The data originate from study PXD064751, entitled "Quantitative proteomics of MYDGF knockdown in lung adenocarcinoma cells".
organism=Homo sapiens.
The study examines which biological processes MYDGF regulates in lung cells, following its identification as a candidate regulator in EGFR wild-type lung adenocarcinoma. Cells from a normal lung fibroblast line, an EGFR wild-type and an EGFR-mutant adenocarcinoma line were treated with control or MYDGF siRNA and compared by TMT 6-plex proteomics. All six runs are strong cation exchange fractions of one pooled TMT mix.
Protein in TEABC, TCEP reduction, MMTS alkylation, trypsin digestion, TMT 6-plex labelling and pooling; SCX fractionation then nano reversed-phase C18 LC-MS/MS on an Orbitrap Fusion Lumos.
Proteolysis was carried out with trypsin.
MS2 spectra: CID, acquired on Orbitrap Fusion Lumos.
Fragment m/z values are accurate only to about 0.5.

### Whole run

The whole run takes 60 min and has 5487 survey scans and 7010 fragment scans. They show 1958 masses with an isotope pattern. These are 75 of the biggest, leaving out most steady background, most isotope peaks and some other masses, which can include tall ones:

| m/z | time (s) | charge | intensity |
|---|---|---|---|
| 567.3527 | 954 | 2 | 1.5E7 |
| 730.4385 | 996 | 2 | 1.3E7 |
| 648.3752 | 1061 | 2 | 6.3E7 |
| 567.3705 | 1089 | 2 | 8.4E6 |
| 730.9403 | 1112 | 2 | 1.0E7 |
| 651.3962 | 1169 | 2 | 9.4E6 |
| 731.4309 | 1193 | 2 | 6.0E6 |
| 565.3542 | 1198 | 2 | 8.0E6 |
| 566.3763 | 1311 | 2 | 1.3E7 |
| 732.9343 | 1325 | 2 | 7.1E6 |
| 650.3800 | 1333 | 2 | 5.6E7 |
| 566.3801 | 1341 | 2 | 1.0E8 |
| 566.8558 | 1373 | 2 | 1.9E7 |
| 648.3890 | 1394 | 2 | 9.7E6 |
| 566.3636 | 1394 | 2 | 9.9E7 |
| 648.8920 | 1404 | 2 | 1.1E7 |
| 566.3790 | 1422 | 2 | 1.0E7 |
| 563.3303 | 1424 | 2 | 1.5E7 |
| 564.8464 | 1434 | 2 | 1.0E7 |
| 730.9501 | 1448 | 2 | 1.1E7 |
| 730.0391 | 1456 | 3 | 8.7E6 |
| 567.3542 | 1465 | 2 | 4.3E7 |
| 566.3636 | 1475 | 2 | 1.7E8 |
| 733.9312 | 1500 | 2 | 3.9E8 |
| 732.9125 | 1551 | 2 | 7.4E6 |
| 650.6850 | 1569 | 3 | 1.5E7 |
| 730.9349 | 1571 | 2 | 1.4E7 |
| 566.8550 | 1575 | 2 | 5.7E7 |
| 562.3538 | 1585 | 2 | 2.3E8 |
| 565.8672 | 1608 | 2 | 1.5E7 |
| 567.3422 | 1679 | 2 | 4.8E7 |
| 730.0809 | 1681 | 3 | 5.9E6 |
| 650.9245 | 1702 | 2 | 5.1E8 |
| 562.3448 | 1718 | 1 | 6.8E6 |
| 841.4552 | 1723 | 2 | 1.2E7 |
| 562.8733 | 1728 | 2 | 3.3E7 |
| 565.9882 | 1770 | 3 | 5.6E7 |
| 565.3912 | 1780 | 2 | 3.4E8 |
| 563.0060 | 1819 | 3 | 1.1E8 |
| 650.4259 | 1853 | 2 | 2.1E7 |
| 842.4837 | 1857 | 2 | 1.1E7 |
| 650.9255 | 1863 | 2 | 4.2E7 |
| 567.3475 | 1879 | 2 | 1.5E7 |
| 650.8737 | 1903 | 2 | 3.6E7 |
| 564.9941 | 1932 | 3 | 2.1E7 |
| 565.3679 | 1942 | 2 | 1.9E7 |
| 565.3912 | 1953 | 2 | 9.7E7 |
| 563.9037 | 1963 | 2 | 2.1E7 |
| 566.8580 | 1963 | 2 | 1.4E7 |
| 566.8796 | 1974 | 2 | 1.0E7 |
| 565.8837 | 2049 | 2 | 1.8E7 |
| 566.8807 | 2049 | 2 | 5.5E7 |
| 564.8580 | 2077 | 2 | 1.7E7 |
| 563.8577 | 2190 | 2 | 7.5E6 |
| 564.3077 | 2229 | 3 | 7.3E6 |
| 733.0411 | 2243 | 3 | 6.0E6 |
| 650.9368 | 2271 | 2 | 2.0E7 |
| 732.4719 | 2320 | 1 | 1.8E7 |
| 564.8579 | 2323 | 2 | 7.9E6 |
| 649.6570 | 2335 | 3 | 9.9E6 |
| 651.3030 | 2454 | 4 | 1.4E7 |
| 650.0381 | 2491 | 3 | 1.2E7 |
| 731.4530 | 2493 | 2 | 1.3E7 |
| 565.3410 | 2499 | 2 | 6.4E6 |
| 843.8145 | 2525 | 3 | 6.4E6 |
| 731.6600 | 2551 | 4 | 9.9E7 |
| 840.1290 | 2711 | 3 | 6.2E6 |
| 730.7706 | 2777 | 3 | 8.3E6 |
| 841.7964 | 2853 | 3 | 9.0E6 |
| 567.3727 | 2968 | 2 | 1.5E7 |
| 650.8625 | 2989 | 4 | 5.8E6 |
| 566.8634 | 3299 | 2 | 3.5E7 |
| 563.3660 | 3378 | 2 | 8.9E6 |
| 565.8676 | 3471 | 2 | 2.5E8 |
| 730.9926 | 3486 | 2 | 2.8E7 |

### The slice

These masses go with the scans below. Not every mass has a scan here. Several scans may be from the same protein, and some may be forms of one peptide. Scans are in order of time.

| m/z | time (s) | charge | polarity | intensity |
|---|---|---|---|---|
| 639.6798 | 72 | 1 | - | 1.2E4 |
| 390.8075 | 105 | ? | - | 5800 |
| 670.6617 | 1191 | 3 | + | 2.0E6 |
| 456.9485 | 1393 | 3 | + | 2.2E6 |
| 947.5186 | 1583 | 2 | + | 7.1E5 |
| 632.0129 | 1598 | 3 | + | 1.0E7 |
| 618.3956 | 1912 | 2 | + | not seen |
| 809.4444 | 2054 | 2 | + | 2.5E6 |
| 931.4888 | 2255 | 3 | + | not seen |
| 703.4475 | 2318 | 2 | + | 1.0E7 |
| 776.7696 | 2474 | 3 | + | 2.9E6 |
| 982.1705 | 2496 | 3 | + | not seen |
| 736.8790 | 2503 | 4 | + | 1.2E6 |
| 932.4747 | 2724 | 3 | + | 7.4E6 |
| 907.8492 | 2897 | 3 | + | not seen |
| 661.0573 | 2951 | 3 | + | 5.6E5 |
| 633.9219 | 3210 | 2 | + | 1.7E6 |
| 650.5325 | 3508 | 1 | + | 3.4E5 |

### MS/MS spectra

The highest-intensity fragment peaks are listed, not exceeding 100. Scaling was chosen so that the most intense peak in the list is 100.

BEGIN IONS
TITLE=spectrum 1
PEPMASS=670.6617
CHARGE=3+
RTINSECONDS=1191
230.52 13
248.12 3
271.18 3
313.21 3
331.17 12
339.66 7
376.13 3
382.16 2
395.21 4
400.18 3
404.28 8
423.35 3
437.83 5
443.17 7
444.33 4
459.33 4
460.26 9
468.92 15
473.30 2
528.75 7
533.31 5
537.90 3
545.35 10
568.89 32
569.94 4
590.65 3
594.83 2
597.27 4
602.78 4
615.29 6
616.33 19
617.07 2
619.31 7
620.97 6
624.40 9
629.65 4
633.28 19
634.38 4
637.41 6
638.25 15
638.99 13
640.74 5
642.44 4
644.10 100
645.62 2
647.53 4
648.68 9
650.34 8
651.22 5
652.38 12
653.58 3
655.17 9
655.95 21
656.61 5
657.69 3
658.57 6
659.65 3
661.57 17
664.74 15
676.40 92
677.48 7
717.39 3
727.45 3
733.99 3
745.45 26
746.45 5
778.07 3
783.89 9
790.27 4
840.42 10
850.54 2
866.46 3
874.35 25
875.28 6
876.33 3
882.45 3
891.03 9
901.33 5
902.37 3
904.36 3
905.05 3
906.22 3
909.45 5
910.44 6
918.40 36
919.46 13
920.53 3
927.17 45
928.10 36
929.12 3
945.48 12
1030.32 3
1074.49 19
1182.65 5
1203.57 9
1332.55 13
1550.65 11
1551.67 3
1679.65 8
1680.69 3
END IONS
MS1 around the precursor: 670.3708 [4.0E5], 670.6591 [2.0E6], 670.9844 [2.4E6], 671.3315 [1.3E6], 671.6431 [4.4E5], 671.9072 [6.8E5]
Interpreted peaks: [(460.26, "y3 +ERR"), (230.52, "y3++"), (339.66, "y4++ +W(diox)"), (404.28, "y5++ +E"), (468.92, "y6++ +E"), (533.31, "y7++ +E"), (568.89, "y8++ +A"), (633.28, "y9++ +E"), (783.89, "y12++ +TAE"), (545.35, "b3 +(tmt)-TLT"), (616.33, "b4 +A"), (745.45, "b5 +E"), (874.35, "b6 +E"), (945.48, "b7 +A"), (473.30, "b7++"), (1074.49, "b8 +E"), (537.90, "b8++"), (1203.57, "b9 +E"), (1332.55, "b10 +E"), (1550.65, "b11 +W(diox)"), (918.40, "b13++ +ER"), (313.21, "y2-H2O"), (443.17, "y3-NH3"), (790.27, "y5-NH3"), (624.40, "y9-H2O++"), (727.45, "b5-H2O"), (528.75, "b8-H2O++"), (717.39, "a5"), (331.17, "y2 or b1"), (840.42, "y13++ or b12++"), (1679.65, "y13 or b12"), (664.74, "p-H2O+++"), (746.45, "b5 M+1"), (875.28, "b6 M+1"), (1551.67, "b11 M+1")]
Proposed peptide: (tmt)-TLTAEEAEEEW(diox)ERR (confidence 85%); else other (confidence 15%)
Source protein: General transcription factor IIF subunit 1 (GTF2F1, P35269)

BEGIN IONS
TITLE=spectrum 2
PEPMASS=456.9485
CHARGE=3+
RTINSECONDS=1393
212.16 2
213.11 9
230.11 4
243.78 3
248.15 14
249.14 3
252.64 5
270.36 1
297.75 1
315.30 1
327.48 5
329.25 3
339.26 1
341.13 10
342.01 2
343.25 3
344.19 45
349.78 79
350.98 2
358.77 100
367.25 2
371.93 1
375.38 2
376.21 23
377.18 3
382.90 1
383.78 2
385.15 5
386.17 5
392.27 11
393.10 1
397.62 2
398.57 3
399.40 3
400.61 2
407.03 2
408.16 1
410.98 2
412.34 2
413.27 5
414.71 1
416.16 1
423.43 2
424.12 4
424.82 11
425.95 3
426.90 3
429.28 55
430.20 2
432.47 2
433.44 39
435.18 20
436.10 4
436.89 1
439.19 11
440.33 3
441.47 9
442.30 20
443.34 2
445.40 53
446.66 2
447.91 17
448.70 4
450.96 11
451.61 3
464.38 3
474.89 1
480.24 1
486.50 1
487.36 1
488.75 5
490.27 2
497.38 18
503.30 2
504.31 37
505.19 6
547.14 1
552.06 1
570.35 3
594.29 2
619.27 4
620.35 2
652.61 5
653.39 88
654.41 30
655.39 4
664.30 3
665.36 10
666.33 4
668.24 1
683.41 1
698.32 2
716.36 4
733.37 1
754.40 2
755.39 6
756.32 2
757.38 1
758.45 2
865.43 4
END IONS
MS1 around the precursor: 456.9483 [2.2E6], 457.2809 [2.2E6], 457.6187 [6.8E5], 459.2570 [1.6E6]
Interpreted peaks: [(376.21, "y1 +K(tmt)"), (504.31, "y2 +Q"), (619.27, "y3 +D"), (716.36, "y4 +P"), (358.77, "y4++"), (464.38, "y6++ +PN"), (343.25, "b1 +(tmt)-L"), (442.30, "b2 +V"), (653.39, "b4 +PN"), (865.43, "b6 +PD"), (433.44, "b6++"), (497.38, "b7++ +Q"), (450.96, "p-H2O+++"), (377.18, "y1 M+1"), (443.34, "b2 M+1"), (505.19, "y2 M+1"), (620.35, "y3 M+1"), (654.41, "b4 M+1")]
Proposed peptide: (tmt)-LVPNPDQK(tmt) (confidence 99%)
Source protein: Thrombospondin-1 (THBS1, P07996)

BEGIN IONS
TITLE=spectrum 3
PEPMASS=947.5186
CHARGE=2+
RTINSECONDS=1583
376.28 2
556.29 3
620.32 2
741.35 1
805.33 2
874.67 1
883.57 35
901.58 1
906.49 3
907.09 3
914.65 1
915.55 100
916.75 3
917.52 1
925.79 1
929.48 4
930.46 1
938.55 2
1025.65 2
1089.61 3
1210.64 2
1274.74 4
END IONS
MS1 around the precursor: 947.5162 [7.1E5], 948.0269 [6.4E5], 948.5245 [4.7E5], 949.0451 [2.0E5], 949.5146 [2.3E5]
Interpreted peaks: [(376.28, "y1 +K(tmt)"), (1089.61, "y8"), (1274.74, "y10 +NA"), (620.32, "b3 +(tmt)-M(ox)QD"), (805.33, "b5 +NA"), (938.55, "p-H2O++")]
Proposed peptide: (tmt)-M(ox)QDNAPLM(ox)TALAK(tmt) (confidence 90%)
Source protein: Signal recognition particle receptor subunit alpha (SRPRA, P08240)

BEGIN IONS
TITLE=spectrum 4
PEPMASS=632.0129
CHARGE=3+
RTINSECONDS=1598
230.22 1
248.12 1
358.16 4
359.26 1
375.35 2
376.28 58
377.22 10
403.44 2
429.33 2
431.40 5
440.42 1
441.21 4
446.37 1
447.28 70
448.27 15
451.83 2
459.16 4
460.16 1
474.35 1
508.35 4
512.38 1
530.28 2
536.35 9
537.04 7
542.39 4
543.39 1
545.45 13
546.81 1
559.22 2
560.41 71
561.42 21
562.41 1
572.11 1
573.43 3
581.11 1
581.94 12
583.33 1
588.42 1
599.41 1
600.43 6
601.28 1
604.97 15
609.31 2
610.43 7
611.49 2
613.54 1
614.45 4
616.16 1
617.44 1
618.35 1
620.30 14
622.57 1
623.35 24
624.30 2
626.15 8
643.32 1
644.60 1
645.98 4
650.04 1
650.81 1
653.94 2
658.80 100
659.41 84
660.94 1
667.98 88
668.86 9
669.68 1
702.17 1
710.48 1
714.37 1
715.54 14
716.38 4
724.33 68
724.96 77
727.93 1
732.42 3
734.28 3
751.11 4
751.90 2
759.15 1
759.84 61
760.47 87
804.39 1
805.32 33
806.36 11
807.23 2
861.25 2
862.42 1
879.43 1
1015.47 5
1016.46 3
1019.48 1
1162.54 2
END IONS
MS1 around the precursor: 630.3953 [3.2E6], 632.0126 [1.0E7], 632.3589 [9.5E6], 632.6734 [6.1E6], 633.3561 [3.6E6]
Same neutral mass as scan 3, in a different charge state and at about the same time. Recurring here: scan 3's b3, b5 and y1.
Interpreted peaks: [(376.28, "y1 +K(tmt)"), (447.28, "y2 +A"), (560.41, "y3 +L"), (732.42, "y5 +TA"), (545.45, "y8++ +PLM(ox)"), (620.30, "b3 +(tmt)-M(ox)QD"), (734.28, "b4 +N"), (805.32, "b5 +A"), (1015.47, "b7 +PL"), (508.35, "b7++"), (581.94, "b8++ +M(ox)"), (667.98, "b10++ +TA"), (724.33, "b11++ +L"), (429.33, "y2-H2O"), (542.39, "y3-H2O"), (614.45, "y4-NH3"), (431.40, "y6-H2O++"), (536.35, "y8-H2O++"), (623.35, "b9-H2O++"), (658.80, "b10-H2O++"), (715.54, "b11-H2O++ or y5-NH3"), (759.84, "b12++ or y12++"), (626.15, "p-H2O+++"), (448.27, "y2 M+1"), (543.39, "y3-H2O M+1"), (561.42, "y3 M+1"), (806.36, "b5 M+1"), (1016.46, "b7 M+1")]
Proposed peptide: (tmt)-M(ox)QDNAPLM(ox)TALAK(tmt) (confidence 99%)
Source protein: Signal recognition particle receptor subunit alpha (SRPRA, P08240)

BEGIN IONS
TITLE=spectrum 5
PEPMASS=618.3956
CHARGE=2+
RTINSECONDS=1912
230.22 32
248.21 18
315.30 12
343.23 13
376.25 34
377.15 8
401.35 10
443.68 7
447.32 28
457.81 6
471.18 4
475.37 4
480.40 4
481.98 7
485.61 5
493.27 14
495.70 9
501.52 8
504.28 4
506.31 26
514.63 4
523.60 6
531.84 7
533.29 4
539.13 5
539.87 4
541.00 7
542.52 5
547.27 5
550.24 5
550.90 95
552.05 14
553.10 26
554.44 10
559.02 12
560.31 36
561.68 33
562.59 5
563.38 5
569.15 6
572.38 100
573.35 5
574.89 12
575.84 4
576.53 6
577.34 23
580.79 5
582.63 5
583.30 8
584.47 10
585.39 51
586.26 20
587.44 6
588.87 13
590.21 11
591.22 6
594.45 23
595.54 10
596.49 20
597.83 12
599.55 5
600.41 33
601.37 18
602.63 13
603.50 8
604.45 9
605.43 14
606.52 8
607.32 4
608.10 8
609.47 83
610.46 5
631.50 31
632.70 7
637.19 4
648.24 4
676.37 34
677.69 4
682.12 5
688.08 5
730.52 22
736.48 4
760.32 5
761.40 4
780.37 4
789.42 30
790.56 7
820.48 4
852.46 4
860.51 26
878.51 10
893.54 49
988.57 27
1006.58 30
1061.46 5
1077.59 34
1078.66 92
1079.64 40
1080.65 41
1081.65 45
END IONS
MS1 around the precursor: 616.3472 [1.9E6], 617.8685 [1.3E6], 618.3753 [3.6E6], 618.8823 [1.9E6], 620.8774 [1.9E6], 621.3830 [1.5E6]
Interpreted peaks: [(376.25, "y1 +K(tmt)"), (447.32, "y2 +A"), (560.31, "y3 +L"), (631.50, "y4 +A"), (730.52, "y5 +V"), (893.54, "y6 +M(diox)"), (343.23, "b1 +(tmt)-L"), (506.31, "b2 +M(diox)"), (605.43, "b3 +V"), (676.37, "b4 +A"), (789.42, "b5 +L"), (860.51, "b6 +A"), (315.30, "a1"), (577.34, "a3"), (609.47, "p-H2O++"), (377.15, "y1 M+1"), (632.70, "y4 M+1"), (790.56, "b5 M+1")]
Proposed peptide: (tmt)-LM(diox)VALAK(tmt) (confidence 90%)
Source protein: Annexin A2 (ANXA2, P07355) (or a close relative)

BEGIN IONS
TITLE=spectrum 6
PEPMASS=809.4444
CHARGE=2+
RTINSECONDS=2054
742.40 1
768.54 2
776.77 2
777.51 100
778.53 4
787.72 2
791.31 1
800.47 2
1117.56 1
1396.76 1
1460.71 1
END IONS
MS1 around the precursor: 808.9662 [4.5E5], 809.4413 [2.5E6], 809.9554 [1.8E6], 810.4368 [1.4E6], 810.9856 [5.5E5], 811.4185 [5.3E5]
Interpreted peaks: [(800.47, "p-H2O++")]
Proposed peptide: (tmt)-GTLGGM(diox)FGM(ox)LK(tmt) (confidence 40%); else other (confidence 60%)
Source protein: Signal recognition particle receptor subunit alpha (SRPRA, P08240), if the peptide is right

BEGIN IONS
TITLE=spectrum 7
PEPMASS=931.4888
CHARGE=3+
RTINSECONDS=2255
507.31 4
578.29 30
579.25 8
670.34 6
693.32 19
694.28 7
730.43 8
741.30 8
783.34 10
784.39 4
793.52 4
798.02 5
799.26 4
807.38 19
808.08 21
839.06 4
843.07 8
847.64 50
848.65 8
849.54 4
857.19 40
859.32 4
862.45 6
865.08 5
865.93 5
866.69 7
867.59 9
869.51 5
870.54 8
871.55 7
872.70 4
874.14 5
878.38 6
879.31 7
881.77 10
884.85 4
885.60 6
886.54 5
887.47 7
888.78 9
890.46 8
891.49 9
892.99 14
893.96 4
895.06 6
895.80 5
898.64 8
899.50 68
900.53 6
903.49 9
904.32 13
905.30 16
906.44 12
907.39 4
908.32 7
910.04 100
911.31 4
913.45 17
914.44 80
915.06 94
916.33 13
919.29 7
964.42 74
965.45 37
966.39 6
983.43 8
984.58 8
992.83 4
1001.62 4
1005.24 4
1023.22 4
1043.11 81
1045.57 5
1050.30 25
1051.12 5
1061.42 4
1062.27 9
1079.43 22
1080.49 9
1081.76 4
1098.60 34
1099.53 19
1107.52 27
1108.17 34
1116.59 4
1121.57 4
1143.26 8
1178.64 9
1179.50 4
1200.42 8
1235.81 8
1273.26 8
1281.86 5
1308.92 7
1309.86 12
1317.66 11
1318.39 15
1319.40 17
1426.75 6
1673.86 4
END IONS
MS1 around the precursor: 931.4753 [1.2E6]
Interpreted peaks: [(578.29, "y5"), (693.32, "y6 +D"), (964.42, "y9 +GVD"), (1079.43, "y10 +N(deam)"), (847.64, "y14++"), (1200.42, "y20++"), (670.34, "b3 +(tmt)-YNY"), (783.34, "b4 +L"), (870.54, "b5 +S"), (983.43, "b6 +L"), (1098.60, "b7 +D"), (807.38, "b10++ +SAK(tmt)"), (857.19, "b11++ +V"), (914.44, "b12++ +N(deam)"), (1050.30, "b15++ +GVD"), (1107.52, "b16++ +D"), (1235.81, "b19++ +AAN"), (905.30, "y15++ or b12-H2O++"), (1143.26, "y19++ or b17++"), (1178.64, "b18++ or y11"), (579.25, "y5 M+1"), (694.28, "y6 M+1"), (784.39, "b4 M+1"), (965.45, "y9 M+1"), (1099.53, "b7 M+1")]
Proposed peptide: (tmt)-YNYLSLDSAK(tmt)VN(deam)GVDDAANFR isolated at M+1 (confidence 90%)
Source protein: Unconventional myosin-Ib (MYO1B, O43795)

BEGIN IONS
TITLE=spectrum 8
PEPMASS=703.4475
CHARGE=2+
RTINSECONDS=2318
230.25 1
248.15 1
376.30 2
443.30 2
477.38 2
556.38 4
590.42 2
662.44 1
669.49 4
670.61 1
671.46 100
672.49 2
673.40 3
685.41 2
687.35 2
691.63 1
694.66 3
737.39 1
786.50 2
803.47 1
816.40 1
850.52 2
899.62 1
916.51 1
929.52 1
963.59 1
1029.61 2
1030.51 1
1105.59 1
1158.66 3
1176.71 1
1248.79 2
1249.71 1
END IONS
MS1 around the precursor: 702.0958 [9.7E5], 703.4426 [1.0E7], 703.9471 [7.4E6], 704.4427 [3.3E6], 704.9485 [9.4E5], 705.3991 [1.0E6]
Interpreted peaks: [(376.30, "y1 +K(tmt)"), (477.38, "y2 +T"), (590.42, "y3 +L"), (443.30, "b3 +(tmt)-AAA"), (556.38, "b4 +L"), (669.49, "b5 +L"), (694.66, "p-H2O++"), (670.61, "b5 M+1")]
Proposed peptide: (tmt)-AAALLM(ox)LTK(tmt) (confidence 90%)
Source protein: Cyclin-D1-binding protein 1 (CCNDBP1, O95273)

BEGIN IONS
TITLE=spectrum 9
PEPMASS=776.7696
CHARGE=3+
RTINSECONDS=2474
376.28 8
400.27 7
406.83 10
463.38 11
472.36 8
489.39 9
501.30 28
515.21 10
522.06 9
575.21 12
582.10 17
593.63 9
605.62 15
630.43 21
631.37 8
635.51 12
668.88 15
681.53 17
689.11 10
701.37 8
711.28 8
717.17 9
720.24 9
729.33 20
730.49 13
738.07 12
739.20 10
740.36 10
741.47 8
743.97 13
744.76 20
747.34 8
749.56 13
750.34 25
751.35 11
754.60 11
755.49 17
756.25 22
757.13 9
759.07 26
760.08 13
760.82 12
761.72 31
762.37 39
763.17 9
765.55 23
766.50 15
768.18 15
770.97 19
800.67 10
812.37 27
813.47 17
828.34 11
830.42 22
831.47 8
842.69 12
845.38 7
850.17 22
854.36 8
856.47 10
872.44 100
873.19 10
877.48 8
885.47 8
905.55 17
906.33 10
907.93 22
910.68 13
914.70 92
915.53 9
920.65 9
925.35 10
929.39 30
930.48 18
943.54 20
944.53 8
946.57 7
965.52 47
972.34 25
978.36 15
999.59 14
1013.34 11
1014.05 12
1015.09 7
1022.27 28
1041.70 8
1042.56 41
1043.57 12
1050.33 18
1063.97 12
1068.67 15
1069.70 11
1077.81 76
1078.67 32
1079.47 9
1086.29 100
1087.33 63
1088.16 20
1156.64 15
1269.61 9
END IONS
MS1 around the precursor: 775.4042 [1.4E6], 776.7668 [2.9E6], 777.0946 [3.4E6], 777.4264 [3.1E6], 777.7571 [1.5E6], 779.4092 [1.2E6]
Interpreted peaks: [(575.21, "y5"), (845.38, "y7 +NR"), (946.57, "y8 +T"), (800.67, "y14++"), (850.17, "y15++ +V"), (914.70, "y16++ +E"), (972.34, "y17++ +D"), (501.30, "b3 +(tmt)-GVD"), (630.43, "b4 +E"), (729.33, "b5 +V"), (830.42, "b6 +T"), (943.54, "b7 +I"), (472.36, "b7++"), (1042.56, "b8 +V"), (1156.64, "b9 +N"), (877.48, "b14++"), (978.36, "b16++ +SN"), (1077.81, "b18++ +AQ"), (1041.70, "y9-H2O"), (701.37, "a5"), (1269.61, "b10 or y11-NH3"), (770.97, "p-H2O+++"), (631.37, "b4 M+1"), (831.47, "b6 M+1"), (944.53, "b7 M+1"), (1043.57, "b8 M+1")]
Proposed peptide: (tmt)-GVDEVTIVNILTNRSNAQR (confidence 99%)
Source protein: Annexin A2 (ANXA2, P07355)

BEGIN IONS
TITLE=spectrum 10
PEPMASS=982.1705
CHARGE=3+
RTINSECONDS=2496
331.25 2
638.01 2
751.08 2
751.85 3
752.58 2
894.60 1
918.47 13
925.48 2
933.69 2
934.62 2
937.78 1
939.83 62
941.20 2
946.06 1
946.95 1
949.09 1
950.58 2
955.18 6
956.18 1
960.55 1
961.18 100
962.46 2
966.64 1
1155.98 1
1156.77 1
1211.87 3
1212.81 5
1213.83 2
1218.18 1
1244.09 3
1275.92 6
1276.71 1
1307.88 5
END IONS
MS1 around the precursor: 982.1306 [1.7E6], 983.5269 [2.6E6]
Interpreted peaks: [(638.01, "y11++"), (955.18, "y16++"), (1244.09, "y21++")]
Proposed peptide: (tmt)-TQLTSM(diox)LM(ox)MNLESRPVIFEDVGR (confidence 25%); else (tmt)-TQLTSMLM(ox)M(diox)NLESRPVIFEDVGR (confidence 5%); else (tmt)-TQLTSM(ox)LMM(diox)NLESRPVIFEDVGR (confidence 5%); else other (confidence 65%)
Source protein: Mitochondrial-processing peptidase subunit alpha (PMPCA, Q10713), if the peptide is right

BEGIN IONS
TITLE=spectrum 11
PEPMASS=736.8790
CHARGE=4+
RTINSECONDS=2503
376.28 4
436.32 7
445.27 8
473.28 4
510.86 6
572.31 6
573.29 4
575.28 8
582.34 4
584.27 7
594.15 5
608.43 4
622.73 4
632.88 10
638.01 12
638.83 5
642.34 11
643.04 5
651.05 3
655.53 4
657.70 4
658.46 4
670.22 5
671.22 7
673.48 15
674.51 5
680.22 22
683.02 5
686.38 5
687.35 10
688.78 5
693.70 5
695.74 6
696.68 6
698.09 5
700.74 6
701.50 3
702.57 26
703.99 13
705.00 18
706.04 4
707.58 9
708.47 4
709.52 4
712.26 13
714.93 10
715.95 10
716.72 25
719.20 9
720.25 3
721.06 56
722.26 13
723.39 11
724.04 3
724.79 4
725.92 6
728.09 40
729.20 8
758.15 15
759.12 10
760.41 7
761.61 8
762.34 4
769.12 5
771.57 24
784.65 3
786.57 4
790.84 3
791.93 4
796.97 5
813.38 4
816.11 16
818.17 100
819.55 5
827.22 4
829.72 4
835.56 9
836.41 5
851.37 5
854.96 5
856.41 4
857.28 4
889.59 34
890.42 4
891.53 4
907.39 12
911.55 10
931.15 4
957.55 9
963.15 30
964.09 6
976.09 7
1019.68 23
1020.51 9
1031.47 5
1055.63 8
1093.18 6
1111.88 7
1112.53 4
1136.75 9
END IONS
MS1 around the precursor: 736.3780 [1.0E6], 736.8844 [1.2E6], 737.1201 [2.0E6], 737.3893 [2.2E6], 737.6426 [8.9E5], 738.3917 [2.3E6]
Interpreted peaks: [(575.28, "y5"), (835.56, "y7 +IF"), (1031.47, "y9 +PV"), (638.01, "y11++ +SR"), (702.57, "y12++ +E"), (816.11, "y14++ +NL"), (963.15, "y16++ +MM(diox)"), (1019.68, "y17++ +L"), (680.22, "y17+++"), (1136.75, "y19++ +SM(ox)"), (572.31, "b3 +(tmt)-TQL"), (673.48, "b4 +T"), (760.41, "b5 +S"), (907.39, "b6 +M(ox)"), (771.57, "b11++"), (957.55, "b14++ +ESR"), (1055.63, "b16++ +PV"), (674.51, "b4 M+1"), (836.41, "y7 M+1")]
Proposed peptide: (tmt)-TQLTSM(ox)LMM(diox)NLESRPVIFEDVGR (confidence 55%); else (tmt)-TQLTSM(ox)LM(diox)MNLESRPVIFEDVGR (confidence 30%); else other (confidence 15%)
Source protein: Mitochondrial-processing peptidase subunit alpha (PMPCA, Q10713)

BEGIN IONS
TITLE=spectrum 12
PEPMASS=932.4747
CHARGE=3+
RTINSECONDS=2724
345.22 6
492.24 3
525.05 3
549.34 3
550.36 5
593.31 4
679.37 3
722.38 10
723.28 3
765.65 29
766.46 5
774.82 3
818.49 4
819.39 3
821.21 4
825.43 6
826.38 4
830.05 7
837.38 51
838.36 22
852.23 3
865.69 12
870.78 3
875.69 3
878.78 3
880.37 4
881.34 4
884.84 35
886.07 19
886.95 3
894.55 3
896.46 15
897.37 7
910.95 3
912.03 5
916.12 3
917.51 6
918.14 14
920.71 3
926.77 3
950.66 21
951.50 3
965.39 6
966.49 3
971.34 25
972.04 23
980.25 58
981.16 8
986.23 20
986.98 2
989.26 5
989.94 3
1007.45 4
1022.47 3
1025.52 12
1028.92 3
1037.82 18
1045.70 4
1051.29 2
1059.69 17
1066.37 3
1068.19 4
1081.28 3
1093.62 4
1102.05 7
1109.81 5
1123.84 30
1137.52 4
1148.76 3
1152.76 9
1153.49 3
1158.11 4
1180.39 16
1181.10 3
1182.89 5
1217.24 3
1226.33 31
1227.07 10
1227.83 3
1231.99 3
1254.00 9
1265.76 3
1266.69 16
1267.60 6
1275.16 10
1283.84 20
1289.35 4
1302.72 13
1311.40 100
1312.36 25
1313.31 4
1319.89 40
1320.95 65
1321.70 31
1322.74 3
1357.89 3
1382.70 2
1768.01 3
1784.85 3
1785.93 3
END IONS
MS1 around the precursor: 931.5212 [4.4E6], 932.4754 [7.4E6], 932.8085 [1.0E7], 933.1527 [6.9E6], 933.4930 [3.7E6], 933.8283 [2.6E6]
Interpreted peaks: [(550.36, "y4"), (825.43, "y6 +FQ"), (896.46, "y7 +A"), (1025.52, "y8 +E"), (1382.70, "y9 +K(tmt)"), (765.65, "y10++ +F"), (830.05, "y11++ +E"), (865.69, "y12++ +A"), (916.12, "y13++ +T"), (980.25, "y14++ +Q"), (1037.82, "y15++ +D"), (1102.05, "y16++ +E"), (1152.76, "y17++ +T"), (1226.33, "y18++ +F"), (345.22, "b1 +(tmt)-D"), (492.24, "b2 +F"), (593.31, "b3 +T"), (722.38, "b4 +E"), (837.38, "b5 +D"), (965.39, "b6 +Q"), (1066.37, "b7 +T"), (1137.52, "b8 +A"), (1266.69, "b9 +E"), (950.66, "b12++ +FK(tmt)E"), (986.23, "b13++ +A"), (1059.69, "b14++ +F"), (1123.84, "b15++ +Q"), (1180.39, "b16++ +L"), (1254.00, "b17++ +F"), (1311.40, "b18++ +D"), (1007.45, "y8-H2O"), (971.34, "y14-H2O++ or y14-NH3++"), (723.28, "b4 M+1"), (838.36, "b5 M+1"), (897.37, "y7 M+1"), (966.49, "b6 M+1"), (1267.60, "b9 M+1")]
Proposed peptide: (tmt)-DFTEDQTAEFK(tmt)EAFQLFDR (confidence 99%)
Source protein: Myosin light polypeptide 6 (MYL6, P60660)

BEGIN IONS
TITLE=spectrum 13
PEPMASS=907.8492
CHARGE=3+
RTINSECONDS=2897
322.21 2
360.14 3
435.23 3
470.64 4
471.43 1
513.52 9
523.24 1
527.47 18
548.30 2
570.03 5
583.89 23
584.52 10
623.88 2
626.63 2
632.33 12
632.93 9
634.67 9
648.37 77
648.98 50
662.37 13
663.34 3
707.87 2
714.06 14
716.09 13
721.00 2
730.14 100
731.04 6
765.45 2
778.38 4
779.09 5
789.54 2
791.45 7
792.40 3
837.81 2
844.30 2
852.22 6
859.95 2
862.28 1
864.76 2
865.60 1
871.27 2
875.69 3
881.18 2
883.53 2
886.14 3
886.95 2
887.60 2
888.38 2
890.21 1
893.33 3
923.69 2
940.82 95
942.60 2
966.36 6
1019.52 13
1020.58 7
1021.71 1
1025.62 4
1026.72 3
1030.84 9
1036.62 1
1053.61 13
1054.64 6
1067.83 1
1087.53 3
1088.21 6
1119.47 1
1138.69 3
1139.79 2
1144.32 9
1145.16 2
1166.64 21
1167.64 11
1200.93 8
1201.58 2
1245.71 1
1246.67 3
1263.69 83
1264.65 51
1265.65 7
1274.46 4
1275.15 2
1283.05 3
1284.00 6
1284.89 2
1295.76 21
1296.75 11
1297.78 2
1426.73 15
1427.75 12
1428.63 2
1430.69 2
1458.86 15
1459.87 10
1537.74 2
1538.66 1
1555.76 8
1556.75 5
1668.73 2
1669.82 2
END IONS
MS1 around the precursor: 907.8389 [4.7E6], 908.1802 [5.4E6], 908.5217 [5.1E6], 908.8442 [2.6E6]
Interpreted peaks: [(322.21, "y2 +FR"), (435.23, "y3 +I"), (548.30, "y4 +I"), (662.37, "y5 +N"), (791.45, "y6 +E"), (1019.52, "y8 +DL"), (1166.64, "y9 +F"), (1263.69, "y10 +P"), (632.33, "y10++"), (1426.73, "y11 +Y"), (714.06, "y11++"), (1555.76, "y12 +E"), (1053.61, "b8"), (527.47, "b8++"), (1295.76, "b10 +IE"), (648.37, "b10++"), (1458.86, "b11 +Y"), (730.14, "b11++"), (852.22, "b13++ +PF"), (1030.84, "b16++ +DLE"), (1087.53, "b17++ +N"), (1144.32, "b18++ +I"), (1200.93, "b19++ +I"), (1274.46, "b20++ +F"), (1246.67, "y10-NH3"), (1025.62, "a8"), (583.89, "b9++ or y9++"), (663.34, "y5 M+1"), (792.40, "y6 M+1"), (1020.58, "y8 M+1"), (1054.64, "b8 M+1"), (1167.64, "y9 M+1"), (1264.65, "y10 M+1"), (1296.75, "b10 M+1"), (1427.75, "y11 M+1"), (1459.87, "b11 M+1"), (1556.75, "y12 M+1")]
Proposed peptide: (tmt)-VRVPTTGIIEYPFDLENIIFR (confidence 99%)
Source protein: Guanine nucleotide-binding protein subunit alpha-11 (GNA11, P29992) (or a close relative)

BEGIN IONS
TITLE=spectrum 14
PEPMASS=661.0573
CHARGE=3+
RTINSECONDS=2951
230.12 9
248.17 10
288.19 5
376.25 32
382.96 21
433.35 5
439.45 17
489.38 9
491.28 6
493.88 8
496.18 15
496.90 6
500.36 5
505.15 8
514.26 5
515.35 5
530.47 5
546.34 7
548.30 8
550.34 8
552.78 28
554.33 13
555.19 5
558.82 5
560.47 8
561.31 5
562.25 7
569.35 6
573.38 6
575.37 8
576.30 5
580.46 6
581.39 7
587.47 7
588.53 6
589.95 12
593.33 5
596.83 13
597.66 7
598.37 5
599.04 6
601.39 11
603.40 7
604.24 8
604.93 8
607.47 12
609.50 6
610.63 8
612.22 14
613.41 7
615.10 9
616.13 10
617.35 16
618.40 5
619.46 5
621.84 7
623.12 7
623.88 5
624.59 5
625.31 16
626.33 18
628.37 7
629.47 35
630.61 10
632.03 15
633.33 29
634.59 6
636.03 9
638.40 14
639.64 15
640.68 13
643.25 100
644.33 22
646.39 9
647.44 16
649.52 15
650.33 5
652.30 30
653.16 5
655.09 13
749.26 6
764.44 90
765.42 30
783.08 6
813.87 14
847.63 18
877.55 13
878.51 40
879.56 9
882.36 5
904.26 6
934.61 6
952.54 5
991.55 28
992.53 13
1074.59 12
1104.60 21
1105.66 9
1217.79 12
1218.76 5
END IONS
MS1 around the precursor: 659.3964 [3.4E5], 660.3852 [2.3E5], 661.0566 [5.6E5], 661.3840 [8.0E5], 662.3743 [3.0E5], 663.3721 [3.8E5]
Interpreted peaks: [(288.19, "y2 +LR"), (554.33, "y4 +HE"), (764.44, "y6 +PL"), (382.96, "y6++"), (877.55, "y7 +L"), (439.45, "y7++"), (878.51, "b5"), (991.55, "b6 +L"), (1104.60, "b7 +L"), (1217.79, "b8 +L"), (783.08, "b11++ +PLH"), (847.63, "b12++ +E"), (904.26, "b13++ +L"), (598.37, "b3-H2O"), (496.18, "y8++ or b6++"), (552.78, "b7++ or y9++"), (655.09, "p-H2O+++"), (555.19, "y4 M+1"), (765.42, "y6 M+1"), (879.56, "b5 M+1"), (992.53, "b6 M+1"), (1105.66, "b7 M+1")]
Proposed peptide: (tmt)-IWSFDLLLPLHELR (confidence 99%)
Source protein: Apoptotic protease-activating factor 1 (APAF1, O14727)

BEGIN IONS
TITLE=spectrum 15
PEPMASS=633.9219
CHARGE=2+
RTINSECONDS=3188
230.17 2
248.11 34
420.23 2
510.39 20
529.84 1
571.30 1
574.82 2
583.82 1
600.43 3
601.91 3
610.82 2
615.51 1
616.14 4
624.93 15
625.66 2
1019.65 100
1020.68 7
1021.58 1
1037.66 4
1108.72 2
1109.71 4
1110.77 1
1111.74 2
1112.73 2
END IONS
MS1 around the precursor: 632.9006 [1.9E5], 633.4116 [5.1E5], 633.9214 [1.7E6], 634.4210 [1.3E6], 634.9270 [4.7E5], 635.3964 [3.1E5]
Interpreted peaks: no ion series assigned
Proposed peptide: not identified

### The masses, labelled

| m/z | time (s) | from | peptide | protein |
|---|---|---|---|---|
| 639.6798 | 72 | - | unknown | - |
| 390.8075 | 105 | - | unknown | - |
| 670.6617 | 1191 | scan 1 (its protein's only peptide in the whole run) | (tmt)-TLTAEEAEEEW(diox)ERR | GTF2F1 (rests on one peptide) |
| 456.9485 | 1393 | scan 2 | (tmt)-LVPNPDQK(tmt) | THBS1 |
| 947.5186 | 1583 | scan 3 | (tmt)-M(ox)QDNAPLM(ox)TALAK(tmt) | SRPRA |
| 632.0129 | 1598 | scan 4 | (tmt)-M(ox)QDNAPLM(ox)TALAK(tmt) | SRPRA |
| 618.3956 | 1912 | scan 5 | (tmt)-LM(diox)VALAK(tmt) | ANXA2 (or a close relative) |
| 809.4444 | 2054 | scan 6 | (tmt)-GTLGGM(diox)FGM(ox)LK(tmt) (only a guess) | SRPRA, if the peptide is right |
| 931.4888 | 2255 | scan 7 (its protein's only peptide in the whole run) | (tmt)-YNYLSLDSAK(tmt)VN(deam)GVDDAANFR isolated at M+1 | MYO1B (rests on one peptide) |
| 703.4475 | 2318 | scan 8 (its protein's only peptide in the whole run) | (tmt)-AAALLM(ox)LTK(tmt) | CCNDBP1 (rests on one peptide) |
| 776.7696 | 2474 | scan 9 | (tmt)-GVDEVTIVNILTNRSNAQR | ANXA2 |
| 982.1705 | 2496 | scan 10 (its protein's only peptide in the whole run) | (tmt)-TQLTSM(diox)LM(ox)MNLESRPVIFEDVGR (only a guess) | PMPCA, if the peptide is right (rests on one peptide) |
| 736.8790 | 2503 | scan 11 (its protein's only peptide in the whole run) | (tmt)-TQLTSM(ox)LMM(diox)NLESRPVIFEDVGR (site uncertain) | PMPCA (rests on one peptide) |
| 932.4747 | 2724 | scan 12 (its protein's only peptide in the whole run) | (tmt)-DFTEDQTAEFK(tmt)EAFQLFDR | MYL6 (rests on one peptide) |
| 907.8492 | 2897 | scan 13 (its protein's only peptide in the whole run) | (tmt)-VRVPTTGIIEYPFDLENIIFR | GNA11 (or a close relative) (rests on one peptide) |
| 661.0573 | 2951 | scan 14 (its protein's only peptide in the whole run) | (tmt)-IWSFDLLLPLHELR | APAF1 (rests on one peptide) |
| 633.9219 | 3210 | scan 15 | unknown | - |
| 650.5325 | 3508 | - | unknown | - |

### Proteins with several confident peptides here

- Scans 5 and 9: 2 peptides of Annexin A2 (ANXA2, P07355). These scans cover residues 50-68 and 170-176 of its 339 residues. 1 of the peptides could also come from a close relative.